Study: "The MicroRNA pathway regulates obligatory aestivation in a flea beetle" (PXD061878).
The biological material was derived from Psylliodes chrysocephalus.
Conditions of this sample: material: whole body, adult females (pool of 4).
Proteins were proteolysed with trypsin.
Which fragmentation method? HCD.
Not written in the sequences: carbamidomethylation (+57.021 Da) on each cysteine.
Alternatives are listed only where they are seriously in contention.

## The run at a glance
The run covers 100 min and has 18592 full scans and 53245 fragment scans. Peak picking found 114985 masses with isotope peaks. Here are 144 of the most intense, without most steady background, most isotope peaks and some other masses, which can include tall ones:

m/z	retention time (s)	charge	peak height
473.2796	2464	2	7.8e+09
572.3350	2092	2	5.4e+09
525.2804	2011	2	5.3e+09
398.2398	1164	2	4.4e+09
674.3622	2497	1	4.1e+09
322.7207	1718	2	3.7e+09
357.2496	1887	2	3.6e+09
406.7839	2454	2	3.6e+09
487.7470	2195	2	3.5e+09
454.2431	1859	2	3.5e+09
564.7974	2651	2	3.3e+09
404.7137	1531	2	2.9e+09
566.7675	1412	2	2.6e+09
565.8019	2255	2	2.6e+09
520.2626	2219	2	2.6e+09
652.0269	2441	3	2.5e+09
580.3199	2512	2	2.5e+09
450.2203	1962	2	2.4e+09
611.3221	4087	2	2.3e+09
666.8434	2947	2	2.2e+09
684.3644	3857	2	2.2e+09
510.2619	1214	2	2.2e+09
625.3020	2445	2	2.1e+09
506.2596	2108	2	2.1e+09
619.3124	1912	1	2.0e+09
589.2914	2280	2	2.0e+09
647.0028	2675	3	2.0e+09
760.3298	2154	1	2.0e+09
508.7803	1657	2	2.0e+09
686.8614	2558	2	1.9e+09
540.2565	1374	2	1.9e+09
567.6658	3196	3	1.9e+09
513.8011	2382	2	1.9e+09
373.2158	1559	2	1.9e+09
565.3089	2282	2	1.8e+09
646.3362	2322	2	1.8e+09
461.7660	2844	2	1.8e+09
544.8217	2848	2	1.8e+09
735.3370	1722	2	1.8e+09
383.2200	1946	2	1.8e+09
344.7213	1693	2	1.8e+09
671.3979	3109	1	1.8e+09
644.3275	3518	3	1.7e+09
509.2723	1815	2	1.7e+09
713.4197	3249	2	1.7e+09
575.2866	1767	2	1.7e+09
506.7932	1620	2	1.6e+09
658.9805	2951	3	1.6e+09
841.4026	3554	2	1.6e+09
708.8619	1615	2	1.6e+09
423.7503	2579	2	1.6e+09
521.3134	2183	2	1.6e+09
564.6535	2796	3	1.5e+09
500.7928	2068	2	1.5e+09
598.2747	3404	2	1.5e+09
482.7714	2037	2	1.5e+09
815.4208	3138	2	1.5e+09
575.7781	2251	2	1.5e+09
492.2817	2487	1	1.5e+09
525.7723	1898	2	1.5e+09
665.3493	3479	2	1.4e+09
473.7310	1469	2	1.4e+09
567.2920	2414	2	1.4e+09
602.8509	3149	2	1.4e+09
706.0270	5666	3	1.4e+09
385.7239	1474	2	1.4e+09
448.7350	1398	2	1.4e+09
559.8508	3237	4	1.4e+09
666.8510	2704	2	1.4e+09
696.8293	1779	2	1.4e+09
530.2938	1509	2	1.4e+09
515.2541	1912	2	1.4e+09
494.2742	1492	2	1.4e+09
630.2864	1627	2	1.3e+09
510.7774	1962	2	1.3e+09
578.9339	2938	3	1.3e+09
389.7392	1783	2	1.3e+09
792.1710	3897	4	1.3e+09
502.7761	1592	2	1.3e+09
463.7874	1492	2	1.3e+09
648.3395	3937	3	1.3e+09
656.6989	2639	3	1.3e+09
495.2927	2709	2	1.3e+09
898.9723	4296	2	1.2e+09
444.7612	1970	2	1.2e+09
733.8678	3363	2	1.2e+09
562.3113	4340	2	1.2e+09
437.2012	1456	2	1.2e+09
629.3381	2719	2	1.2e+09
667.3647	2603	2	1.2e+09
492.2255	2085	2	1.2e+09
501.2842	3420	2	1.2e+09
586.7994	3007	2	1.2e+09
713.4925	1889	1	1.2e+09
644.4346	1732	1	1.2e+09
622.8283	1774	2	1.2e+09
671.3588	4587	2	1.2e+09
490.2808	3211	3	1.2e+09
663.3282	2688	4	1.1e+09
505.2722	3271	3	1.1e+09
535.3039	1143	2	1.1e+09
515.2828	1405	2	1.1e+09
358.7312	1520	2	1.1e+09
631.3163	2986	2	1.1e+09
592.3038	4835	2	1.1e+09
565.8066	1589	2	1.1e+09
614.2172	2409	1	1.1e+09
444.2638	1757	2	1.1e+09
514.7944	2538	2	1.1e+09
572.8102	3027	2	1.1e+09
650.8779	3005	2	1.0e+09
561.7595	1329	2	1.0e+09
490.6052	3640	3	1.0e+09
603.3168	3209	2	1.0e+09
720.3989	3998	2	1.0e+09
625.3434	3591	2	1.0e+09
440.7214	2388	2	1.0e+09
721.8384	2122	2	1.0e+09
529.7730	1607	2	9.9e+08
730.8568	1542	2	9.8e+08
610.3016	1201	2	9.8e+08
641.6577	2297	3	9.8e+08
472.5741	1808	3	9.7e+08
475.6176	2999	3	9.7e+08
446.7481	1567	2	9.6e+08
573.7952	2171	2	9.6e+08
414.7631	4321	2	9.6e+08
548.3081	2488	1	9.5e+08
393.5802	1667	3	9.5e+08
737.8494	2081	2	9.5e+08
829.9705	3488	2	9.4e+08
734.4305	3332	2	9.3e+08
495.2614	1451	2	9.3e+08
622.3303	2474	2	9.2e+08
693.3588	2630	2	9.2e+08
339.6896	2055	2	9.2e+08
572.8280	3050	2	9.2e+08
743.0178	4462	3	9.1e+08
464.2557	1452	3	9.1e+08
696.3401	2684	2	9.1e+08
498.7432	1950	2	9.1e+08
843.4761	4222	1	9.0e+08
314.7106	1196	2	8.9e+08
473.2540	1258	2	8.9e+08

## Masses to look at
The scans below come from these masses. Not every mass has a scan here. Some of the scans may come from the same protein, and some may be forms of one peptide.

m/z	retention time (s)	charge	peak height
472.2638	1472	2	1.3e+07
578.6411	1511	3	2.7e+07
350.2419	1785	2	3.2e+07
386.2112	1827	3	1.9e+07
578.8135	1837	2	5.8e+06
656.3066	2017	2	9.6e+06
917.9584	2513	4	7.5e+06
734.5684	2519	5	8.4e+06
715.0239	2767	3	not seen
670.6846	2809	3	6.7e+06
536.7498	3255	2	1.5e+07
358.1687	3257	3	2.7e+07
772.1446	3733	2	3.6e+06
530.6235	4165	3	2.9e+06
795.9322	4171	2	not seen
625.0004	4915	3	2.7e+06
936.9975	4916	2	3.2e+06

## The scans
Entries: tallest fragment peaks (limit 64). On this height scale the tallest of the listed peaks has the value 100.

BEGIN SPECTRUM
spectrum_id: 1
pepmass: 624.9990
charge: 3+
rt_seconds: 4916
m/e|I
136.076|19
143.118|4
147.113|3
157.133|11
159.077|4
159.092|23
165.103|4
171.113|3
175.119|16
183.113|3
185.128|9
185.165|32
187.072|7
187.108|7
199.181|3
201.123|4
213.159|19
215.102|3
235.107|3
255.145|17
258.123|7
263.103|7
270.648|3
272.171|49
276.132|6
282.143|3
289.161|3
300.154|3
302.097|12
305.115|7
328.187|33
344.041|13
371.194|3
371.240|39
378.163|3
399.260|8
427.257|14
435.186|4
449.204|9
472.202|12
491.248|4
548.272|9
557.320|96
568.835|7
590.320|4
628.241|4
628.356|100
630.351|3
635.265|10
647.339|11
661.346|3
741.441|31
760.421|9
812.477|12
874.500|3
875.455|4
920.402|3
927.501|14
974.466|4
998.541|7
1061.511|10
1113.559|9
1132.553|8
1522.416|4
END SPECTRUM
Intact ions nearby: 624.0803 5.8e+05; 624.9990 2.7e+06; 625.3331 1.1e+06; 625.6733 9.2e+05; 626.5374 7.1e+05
Peak labels:
175.119 y1 +R
272.171 y2 +P
371.240 y3 +V
557.320 y4 +W
628.356 y5 +A
741.441 y6 +L
812.477 y7 +A
927.501 y8 +D
998.541 y9 +A
1113.559 y10 +D
213.159 b2 +IV
328.187 b3 +D
427.257 b4 +V
590.320 b5 +Y
647.339 b6 +G
760.421 b7 +L
875.455 b8 +D
1061.511 b10 +AD
1132.553 b11 +A
255.145 y2-NH3
270.648 y4-NH3^2+
185.165 a2
399.260 a4
143.118 int GL-CO
157.133 int AL-CO
159.077 int DA-CO
171.113 int GL
185.128 int AL
187.072 int DA
187.108 int VD-CO
215.102 int VD
258.123 int AW
300.154 int LDA
302.097 int DAD
371.194 int ADAL
378.163 int DVY
435.186 int DVYG
449.204 int YGLD
136.076 Imm-Y
159.092 Imm-W
Peptide: IVDVYGLDADALAWVPR
Posterior probability: 99%
Protein: Ubiquitin carboxyl-terminal hydrolase (PSYICH_LOCUS13794, A0A9P0GJK8)

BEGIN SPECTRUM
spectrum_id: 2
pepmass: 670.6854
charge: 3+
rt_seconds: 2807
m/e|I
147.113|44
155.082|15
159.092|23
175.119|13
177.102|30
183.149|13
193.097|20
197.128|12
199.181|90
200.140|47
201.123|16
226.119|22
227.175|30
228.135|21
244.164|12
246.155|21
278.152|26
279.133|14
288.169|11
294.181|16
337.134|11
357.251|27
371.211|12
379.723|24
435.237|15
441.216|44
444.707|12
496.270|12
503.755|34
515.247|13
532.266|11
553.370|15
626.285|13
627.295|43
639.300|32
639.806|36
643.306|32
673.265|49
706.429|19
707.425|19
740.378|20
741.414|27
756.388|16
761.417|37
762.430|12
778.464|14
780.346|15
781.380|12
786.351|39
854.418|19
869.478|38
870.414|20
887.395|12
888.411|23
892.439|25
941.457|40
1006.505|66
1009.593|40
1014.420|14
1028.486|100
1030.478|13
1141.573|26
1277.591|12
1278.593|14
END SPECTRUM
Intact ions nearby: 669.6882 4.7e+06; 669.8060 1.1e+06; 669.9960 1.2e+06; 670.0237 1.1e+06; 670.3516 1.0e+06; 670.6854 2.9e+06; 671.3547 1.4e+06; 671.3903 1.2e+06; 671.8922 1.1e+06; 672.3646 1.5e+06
Peak labels:
147.113 y1 +K
278.152 y2 +M
441.216 y3 +Y
627.295 y4 +W
740.378 y5 +L
854.418 y6 +N
941.457 y7 +S
1028.486 y8 +S
1141.573 y9 +L
892.439 y14^2+
227.175 b2 +LI
741.414 b6
371.211 b6^2+
869.478 b7 +Q
435.237 b7^2+
199.181 a2
515.247 int KEEQ
159.092 Imm-W
Peptide: LIKEEQQLSSNLWYMK
Posterior probability: 99%
Protein: Ubiquitin carboxyl-terminal hydrolase (PSYICH_LOCUS13794, A0A9P0GJK8)

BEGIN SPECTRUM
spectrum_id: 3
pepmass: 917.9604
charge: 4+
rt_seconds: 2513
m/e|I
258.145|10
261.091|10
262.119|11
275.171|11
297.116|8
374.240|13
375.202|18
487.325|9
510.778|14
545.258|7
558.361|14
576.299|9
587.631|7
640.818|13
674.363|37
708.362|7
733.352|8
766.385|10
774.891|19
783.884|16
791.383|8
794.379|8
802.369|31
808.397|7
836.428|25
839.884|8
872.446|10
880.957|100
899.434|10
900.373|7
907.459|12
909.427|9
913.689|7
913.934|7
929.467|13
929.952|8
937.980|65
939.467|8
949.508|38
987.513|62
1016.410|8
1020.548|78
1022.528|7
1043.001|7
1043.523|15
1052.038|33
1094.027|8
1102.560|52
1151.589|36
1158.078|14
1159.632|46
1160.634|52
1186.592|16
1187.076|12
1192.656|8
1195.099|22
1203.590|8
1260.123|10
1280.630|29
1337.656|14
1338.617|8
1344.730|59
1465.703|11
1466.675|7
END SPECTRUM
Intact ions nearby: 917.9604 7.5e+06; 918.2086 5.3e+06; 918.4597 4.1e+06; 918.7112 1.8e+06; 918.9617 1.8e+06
Peak labels:
275.171 y2 +QK
374.240 y3 +V
487.325 y4 +L
558.361 y5 +A
1192.656 y10
880.957 y15^2+
937.980 y16^2+ +N
987.513 y17^2+ +V
1052.038 y18^2+ +E
1102.560 y19^2+ +T
1195.099 y21^2+ +GQ
836.428 b7
949.508 b8 +L
1020.548 b9 +A
510.778 b9^2+
1151.589 b10 +M
576.299 b10^2+
1280.630 b11 +E
640.818 b11^2+
1337.656 b12 +G
1465.703 b13 +Q
733.352 b13^2+
783.884 b14^2+ +T
258.145 y2-NH3
872.446 y15-NH3^2+
929.467 y16-NH3^2+
1043.523 y18-NH3^2+
1158.078 y20-NH3^2+
1186.592 y21-NH3^2+
839.884 b15-NH3^2+
261.091 int ME
Peptide: IINTHQELAMEGQTEVNPDEQVNHHFVALVQK
Posterior probability: 99%
Protein: Ubiquitin carboxyl-terminal hydrolase (PSYICH_LOCUS13794, A0A9P0GJK8)

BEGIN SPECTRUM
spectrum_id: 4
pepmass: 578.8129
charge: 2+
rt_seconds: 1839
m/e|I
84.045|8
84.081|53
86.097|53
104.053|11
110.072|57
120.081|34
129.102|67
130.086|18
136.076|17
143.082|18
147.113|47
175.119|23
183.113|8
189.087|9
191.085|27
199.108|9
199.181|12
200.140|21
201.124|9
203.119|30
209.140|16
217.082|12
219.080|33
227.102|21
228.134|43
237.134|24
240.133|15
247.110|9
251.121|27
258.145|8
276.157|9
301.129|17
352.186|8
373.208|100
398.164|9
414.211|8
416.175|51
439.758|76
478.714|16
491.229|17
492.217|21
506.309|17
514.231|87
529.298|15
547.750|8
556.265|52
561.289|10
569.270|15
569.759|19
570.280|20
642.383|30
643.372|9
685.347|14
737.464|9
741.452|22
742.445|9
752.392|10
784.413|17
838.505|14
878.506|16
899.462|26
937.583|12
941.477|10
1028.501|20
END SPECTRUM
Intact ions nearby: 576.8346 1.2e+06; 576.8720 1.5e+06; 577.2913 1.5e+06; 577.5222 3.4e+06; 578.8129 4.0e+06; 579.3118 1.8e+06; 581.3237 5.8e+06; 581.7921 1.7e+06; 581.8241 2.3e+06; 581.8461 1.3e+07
Peak labels:
147.113 y1 +K
276.157 y2 +E
373.208 y3 +P
529.298 y5 +GV
642.383 y6 +L
741.452 y7 +V
878.506 y8 +H
439.758 y8^2+
416.175 b3 +FMH
685.347 b6 +VLG
784.413 b7 +V
129.102 y1-H2O
130.086 y1-NH3
258.145 y2-H2O
398.164 b3-H2O
251.121 a2
199.108 int PE-CO
209.140 int HV-CO
227.102 int PE
237.134 int HV
84.045 Imm-E-H2O
84.081 Imm-K-NH3
86.097 Imm-L/I
104.053 Imm-M
110.072 Imm-H
120.081 Imm-F
Peptide: FMHVLGVPEK
Posterior probability: 99%
Protein: Ubiquitin carboxyl-terminal hydrolase (PSYICH_LOCUS13794, A0A9P0GJK8)

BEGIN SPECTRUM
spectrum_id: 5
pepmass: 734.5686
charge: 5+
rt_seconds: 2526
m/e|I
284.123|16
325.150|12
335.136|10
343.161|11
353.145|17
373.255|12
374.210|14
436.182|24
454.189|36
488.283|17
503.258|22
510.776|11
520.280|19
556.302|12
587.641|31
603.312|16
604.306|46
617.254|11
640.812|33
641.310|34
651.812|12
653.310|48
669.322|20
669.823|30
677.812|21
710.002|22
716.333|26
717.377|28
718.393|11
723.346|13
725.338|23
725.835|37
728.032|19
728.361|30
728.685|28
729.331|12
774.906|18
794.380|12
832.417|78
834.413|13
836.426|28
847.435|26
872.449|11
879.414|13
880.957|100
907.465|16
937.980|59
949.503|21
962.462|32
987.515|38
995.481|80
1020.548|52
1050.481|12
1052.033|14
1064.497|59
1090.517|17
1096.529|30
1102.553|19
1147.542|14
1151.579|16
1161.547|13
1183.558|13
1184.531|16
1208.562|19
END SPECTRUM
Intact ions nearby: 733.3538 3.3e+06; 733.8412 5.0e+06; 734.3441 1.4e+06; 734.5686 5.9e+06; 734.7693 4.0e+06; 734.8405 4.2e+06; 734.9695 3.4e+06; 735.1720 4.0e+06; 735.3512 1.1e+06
The same neutral mass as scan 3, at another charge and at about the same time. Shared peaks include scan 3's b9^2+, b10, b11^2+, y15^2+, y16^2+, y17^2+, y18^2+ and y19^2+.
Peak labels:
774.906 y13^2+
832.417 y14^2+ +D
880.957 y15^2+ +P
587.641 y15^3+
937.980 y16^2+ +N
987.515 y17^2+ +V
1052.033 y18^2+ +E
1102.553 y19^2+ +T
836.426 b7
949.503 b8 +L
1020.548 b9 +A
510.776 b9^2+
1151.579 b10 +M
640.812 b11^2+ +E
669.322 b12^2+ +G
872.449 y15-NH3^2+
325.150 int EVN-H2O
343.161 int EVN
641.310 b11^2+ M+1
669.823 b12^2+ M+1
Peptide: IINTHQELAMEGQTEVNPDEQVNHHFVALVQK
Posterior probability: 90%
Protein: Ubiquitin carboxyl-terminal hydrolase (PSYICH_LOCUS13794, A0A9P0GJK8)

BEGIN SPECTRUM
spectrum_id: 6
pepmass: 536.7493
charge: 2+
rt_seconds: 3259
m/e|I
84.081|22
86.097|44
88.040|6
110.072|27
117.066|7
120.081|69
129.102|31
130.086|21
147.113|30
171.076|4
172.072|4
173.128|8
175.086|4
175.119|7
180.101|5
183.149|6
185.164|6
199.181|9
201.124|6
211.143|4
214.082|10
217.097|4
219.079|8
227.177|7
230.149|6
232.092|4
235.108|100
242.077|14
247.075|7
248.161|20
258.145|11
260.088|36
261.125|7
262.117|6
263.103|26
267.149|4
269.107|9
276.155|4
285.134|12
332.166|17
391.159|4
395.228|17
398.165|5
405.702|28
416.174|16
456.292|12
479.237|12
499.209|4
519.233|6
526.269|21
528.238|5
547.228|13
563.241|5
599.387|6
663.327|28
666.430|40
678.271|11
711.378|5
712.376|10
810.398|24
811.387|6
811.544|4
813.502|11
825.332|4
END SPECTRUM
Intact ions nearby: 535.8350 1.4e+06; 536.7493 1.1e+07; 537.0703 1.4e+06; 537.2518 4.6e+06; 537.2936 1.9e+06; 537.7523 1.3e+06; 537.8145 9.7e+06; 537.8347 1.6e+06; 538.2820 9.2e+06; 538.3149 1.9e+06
Peak labels:
147.113 y1 +K
248.161 y2 +T
395.228 y3 +F
526.269 y4 +M
663.327 y5 +H
332.166 y5^2+
810.398 y6 +F
405.702 y6^2+
479.237 y7^2+ +F
263.103 b2 +DF
547.228 b4 +FH
678.271 b5 +M
825.332 b6 +F
129.102 y1-H2O
130.086 y1-NH3
230.149 y2-H2O
88.040 a1
235.108 a2
519.233 a4
528.238 parent-NH3^2+
269.107 int HM
285.134 int FH
416.174 int FHM
563.241 int FFHM
84.081 Imm-K-NH3
110.072 Imm-H
120.081 Imm-F
Peptide: DFFHMFTK
Posterior probability: 99%
Protein: Proteasome subunit alpha type (PSYICH_LOCUS7983, A0A9P0G9H0)

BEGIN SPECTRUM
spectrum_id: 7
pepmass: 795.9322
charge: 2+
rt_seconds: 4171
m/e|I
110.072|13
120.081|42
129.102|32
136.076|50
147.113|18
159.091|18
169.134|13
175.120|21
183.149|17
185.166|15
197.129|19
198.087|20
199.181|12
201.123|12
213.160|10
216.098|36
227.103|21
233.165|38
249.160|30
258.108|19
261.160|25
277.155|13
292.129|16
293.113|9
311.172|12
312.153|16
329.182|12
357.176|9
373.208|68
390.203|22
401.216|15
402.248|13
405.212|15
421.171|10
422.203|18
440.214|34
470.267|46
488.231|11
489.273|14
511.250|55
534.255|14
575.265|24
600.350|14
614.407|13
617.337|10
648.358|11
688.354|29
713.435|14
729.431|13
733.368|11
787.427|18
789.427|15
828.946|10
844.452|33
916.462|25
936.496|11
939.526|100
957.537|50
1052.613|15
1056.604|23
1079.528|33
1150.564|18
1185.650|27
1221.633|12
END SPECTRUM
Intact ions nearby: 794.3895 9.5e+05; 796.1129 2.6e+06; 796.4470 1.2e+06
Peak labels:
175.120 y1 +R
402.248 y4 +AGV
614.407 y6 +VI
729.431 y7 +D
844.452 y8 +D
957.537 y9 +I
1056.604 y10 +V
1185.650 y11 +E
277.155 b2 +IY
405.212 b3 +Q
534.255 b4 +E
939.526 y9-H2O
470.267 y9-H2O^2+
648.358 y12-H2O^2+
249.160 a2
357.176 int QEV
421.171 int YQE
136.076 Imm-Y
Peptide: IYQEVIDDVIAGVR as its M+1 isotope
Posterior probability: 99%
Protein: Transcription initiation factor IIA subunit 1 (PSYICH_LOCUS15167, A0A9P0DCG0)

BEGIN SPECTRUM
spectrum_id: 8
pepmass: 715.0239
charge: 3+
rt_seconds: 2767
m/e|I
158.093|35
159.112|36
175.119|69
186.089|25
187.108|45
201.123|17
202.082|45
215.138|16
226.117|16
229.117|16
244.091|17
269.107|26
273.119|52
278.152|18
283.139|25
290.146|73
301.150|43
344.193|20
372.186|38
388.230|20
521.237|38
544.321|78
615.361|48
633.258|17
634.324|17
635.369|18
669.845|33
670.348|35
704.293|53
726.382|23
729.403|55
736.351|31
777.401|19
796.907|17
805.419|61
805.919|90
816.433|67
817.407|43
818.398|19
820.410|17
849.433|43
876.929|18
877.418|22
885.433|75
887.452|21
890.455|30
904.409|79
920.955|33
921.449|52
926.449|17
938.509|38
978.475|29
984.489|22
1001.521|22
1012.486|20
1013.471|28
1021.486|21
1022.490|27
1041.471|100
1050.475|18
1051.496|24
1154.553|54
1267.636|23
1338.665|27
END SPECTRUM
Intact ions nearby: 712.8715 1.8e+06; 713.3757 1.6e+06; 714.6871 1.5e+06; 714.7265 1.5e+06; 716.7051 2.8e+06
Peak labels:
175.119 y1 +R
290.146 y2 +D
633.258 y5 +NND
704.293 y6 +A
904.409 y8 +SI
1041.471 y9 +H
521.237 y9^2+
1154.553 y10 +I
1267.636 y11 +L
634.324 y11^2+
1338.665 y12 +A
669.845 y12^2+
726.382 y13^2+ +I
805.419 y15^2+ +GT
885.433 y16^2+ +C
920.955 y17^2+ +A
1021.486 y19^2+ +SN
187.108 b2 +VS
301.150 b3 +N
372.186 b4 +A
926.449 b18^2+
158.093 y1-NH3
273.119 y2-NH3
796.907 y15-NH3^2+
1012.486 y19-H2O^2+
283.139 b3-H2O
159.112 a2
344.193 a4
186.089 int NA
201.123 int SI
202.082 int SN
215.138 int TI
670.348 y12^2+ M+1
805.919 y15^2+ M+1
921.449 y17^2+ M+1
Peptide: VSNACGTIALIHSIANNDDR as its M+2 isotope
Posterior probability: 99%
Protein: Ubiquitin carboxyl-terminal hydrolase (PSYICH_LOCUS13794, A0A9P0GJK8)

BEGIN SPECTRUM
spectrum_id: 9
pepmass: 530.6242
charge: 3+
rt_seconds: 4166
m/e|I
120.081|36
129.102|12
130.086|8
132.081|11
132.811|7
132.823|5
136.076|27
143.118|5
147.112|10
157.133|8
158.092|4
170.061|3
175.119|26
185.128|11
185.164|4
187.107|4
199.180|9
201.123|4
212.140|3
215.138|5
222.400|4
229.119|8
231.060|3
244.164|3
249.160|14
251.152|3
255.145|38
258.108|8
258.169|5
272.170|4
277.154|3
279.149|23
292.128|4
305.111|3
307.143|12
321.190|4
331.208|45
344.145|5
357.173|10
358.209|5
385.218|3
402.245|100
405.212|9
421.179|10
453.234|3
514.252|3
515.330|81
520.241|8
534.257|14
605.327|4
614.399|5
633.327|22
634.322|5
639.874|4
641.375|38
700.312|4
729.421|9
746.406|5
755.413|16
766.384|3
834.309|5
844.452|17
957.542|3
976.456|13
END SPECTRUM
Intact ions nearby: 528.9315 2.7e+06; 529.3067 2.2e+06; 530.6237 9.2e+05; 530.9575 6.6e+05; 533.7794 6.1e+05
Peak labels:
175.119 y1 +R
331.208 y3 +GV
402.245 y4 +A
515.330 y5 +I
258.169 y5^2+
614.399 y6 +V
729.421 y7 +D
844.452 y8 +D
957.542 y9 +I
277.154 b2 +IY
405.212 b3 +Q
534.257 b4 +E
633.327 b5 +V
746.406 b6 +I
976.456 b8 +DD
158.092 y1-NH3
385.218 y4-NH3
249.160 a2
605.327 a5
157.133 int IA-CO
185.128 int IA
201.123 int EV-CO
229.119 int EV
231.060 int DD
258.108 int QE
292.128 int YQ
344.145 int IDD
520.241 int YQEV
136.076 Imm-Y
Peptide: IYQEVIDDVIAGVR
Posterior probability: 99%
Protein: Transcription initiation factor IIA subunit 1 (PSYICH_LOCUS15167, A0A9P0DCG0)

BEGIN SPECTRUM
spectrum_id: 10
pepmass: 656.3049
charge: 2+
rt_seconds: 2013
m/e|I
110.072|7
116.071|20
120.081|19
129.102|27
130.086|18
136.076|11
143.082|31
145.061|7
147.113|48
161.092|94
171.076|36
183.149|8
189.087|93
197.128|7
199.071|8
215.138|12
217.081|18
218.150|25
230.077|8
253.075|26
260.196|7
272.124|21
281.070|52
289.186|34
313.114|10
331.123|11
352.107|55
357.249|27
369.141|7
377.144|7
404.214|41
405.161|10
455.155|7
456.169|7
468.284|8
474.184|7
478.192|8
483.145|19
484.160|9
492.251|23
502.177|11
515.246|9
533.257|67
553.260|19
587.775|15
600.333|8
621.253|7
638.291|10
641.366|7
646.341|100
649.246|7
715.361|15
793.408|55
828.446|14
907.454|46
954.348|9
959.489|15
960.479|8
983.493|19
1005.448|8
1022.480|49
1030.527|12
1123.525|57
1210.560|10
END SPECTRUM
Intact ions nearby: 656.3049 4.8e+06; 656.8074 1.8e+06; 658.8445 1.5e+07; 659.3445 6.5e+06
Peak labels:
147.113 y1 +K
218.150 y2 +A
289.186 y3 +A
404.214 y4 +D
533.257 y5 +E
646.341 y6 +L
793.408 y7 +F
907.454 y8 +N
1022.480 y9 +D
1123.525 y10 +T
1210.560 y11 +S
189.087 b2 +TS
405.161 b4 +TD
129.102 y1-H2O
130.086 y1-NH3
515.246 y5-H2O
1005.448 y9-NH3
553.260 y10-H2O^2+
171.076 b2-H2O
272.124 b3-H2O
502.177 b5-NH3
649.246 b6-NH3
161.092 a2
143.082 int AA
199.071 int TD-H2O
217.081 int TD
230.077 int DN
313.114 int TDN-H2O
331.123 int TDN
377.144 int DNF
478.192 int TDNF
120.081 Imm-F
Peptide: TSTDNFLEDAAK
Posterior probability: 99%
Protein: Ubiquitin carboxyl-terminal hydrolase (PSYICH_LOCUS13794, A0A9P0GJK8)

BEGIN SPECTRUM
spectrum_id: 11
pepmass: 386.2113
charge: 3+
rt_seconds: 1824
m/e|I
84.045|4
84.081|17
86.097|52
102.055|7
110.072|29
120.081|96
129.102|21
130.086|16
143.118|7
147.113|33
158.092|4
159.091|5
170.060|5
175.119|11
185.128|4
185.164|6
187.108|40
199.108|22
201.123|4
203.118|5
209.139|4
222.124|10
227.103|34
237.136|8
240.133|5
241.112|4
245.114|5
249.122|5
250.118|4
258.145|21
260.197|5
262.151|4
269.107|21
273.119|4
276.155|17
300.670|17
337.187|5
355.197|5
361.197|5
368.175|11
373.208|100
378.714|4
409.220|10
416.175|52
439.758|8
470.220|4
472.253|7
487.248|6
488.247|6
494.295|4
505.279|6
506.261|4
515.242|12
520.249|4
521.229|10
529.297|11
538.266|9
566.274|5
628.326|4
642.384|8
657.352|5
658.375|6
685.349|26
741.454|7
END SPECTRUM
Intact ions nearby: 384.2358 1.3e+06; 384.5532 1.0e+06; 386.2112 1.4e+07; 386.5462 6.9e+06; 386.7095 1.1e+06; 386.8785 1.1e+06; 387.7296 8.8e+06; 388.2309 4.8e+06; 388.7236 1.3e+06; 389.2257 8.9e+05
The same neutral mass as scan 4, at another charge and at about the same time. Shared peaks include that scan's b6, y1, y2, y3, y5, y6, y7 and y8^2+.
Peak labels:
147.113 y1 +K
276.155 y2 +E
373.208 y3 +P
187.108 y3^2+
529.297 y5 +GV
642.384 y6 +L
741.454 y7 +V
439.758 y8^2+ +H
505.279 y9^2+ +M
337.187 y9^3+
416.175 b3 +FMH
515.242 b4 +V
628.326 b5 +L
685.349 b6 +G
129.102 y1-H2O
130.086 y1-NH3
258.145 y2-H2O
355.197 y3-H2O
249.122 b4-H2O^2+
487.248 a4
657.352 a6
199.108 int PE-CO
209.139 int HV-CO
227.103 int PE
237.136 int HV
241.112 int MH-CO
269.107 int MH
368.175 int MHV
84.045 Imm-E-H2O
84.081 Imm-K-NH3
86.097 Imm-L/I
102.055 Imm-E
110.072 Imm-H
120.081 Imm-F
Peptide: FMHVLGVPEK
Posterior probability: 99%
Protein: Ubiquitin carboxyl-terminal hydrolase (PSYICH_LOCUS13794, A0A9P0GJK8)

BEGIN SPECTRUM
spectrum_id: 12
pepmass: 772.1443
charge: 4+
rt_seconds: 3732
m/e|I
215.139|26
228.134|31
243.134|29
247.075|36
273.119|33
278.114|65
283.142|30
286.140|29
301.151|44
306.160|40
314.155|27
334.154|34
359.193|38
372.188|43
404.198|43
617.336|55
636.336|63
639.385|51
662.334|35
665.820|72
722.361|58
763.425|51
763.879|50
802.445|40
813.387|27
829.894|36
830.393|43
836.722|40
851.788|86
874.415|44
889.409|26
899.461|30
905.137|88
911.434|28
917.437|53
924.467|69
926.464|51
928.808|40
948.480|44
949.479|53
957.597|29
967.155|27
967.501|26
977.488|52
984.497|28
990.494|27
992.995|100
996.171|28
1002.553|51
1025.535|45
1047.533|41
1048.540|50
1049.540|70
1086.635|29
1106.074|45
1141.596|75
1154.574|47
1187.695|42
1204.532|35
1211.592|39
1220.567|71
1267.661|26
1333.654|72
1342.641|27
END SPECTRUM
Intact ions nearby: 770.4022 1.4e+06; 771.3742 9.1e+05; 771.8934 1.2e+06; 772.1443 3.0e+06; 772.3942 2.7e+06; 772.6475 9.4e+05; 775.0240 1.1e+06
Peak labels:
617.336 y11^2+
924.467 y17^2+
992.995 y18^2+ +H
662.334 y18^3+
1049.540 y19^2+ +I
1106.074 y20^2+ +L
1141.596 y21^2+ +A
851.788 y24^3+ +GTI
905.137 y25^3+ +C
928.808 y26^3+ +A
301.151 b3 +VSN
372.188 b4 +A
874.415 b9
926.464 b18^2+
283.142 b3-H2O
273.119 int SNA
Peptide: VSNACGTIALIHSIANNDDRINLAEGAFK as its M+1 isotope
Posterior probability: 90%
Protein: Ubiquitin carboxyl-terminal hydrolase (PSYICH_LOCUS13794, A0A9P0GJK8)

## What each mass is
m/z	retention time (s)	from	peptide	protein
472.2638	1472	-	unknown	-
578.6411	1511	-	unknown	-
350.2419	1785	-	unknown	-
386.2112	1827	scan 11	FMHVLGVPEK	Ubiquitin carboxyl-terminal hydrolase (A0A9P0GJK8)
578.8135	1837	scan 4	FMHVLGVPEK	Ubiquitin carboxyl-terminal hydrolase (A0A9P0GJK8)
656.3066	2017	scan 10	TSTDNFLEDAAK	Ubiquitin carboxyl-terminal hydrolase (A0A9P0GJK8)
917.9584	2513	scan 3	IINTHQELAMEGQTEVNPDEQVNHHFVALVQK	Ubiquitin carboxyl-terminal hydrolase (A0A9P0GJK8)
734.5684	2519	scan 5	IINTHQELAMEGQTEVNPDEQVNHHFVALVQK	Ubiquitin carboxyl-terminal hydrolase (A0A9P0GJK8)
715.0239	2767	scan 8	VSNACGTIALIHSIANNDDR as its M+2 isotope	Ubiquitin carboxyl-terminal hydrolase (A0A9P0GJK8)
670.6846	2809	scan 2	LIKEEQQLSSNLWYMK	Ubiquitin carboxyl-terminal hydrolase (A0A9P0GJK8)
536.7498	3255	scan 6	DFFHMFTK	Proteasome subunit alpha type (A0A9P0G9H0)
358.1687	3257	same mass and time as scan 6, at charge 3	DFFHMFTK	Proteasome subunit alpha type (A0A9P0G9H0)
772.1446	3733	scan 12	VSNACGTIALIHSIANNDDRINLAEGAFK as its M+1 isotope	Ubiquitin carboxyl-terminal hydrolase (A0A9P0GJK8)
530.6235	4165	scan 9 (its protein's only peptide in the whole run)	IYQEVIDDVIAGVR	Transcription initiation factor IIA subunit 1 (A0A9P0DCG0) (rests on one peptide)
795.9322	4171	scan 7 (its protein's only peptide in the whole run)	IYQEVIDDVIAGVR as its M+1 isotope	Transcription initiation factor IIA subunit 1 (A0A9P0DCG0) (rests on one peptide)
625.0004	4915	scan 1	IVDVYGLDADALAWVPR	Ubiquitin carboxyl-terminal hydrolase (A0A9P0GJK8)
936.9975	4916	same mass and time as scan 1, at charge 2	IVDVYGLDADALAWVPR	Ubiquitin carboxyl-terminal hydrolase (A0A9P0GJK8)

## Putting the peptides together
- Scans 1, 2, 3, 4, 5, 8, 10, 11 and 12: 7 peptides of Ubiquitin carboxyl-terminal hydrolase (PSYICH_LOCUS13794, A0A9P0GJK8). These scans cover residues 18-27, 30-46, 72-87, 90-118, 146-177 and 197-208 of its 233 residues.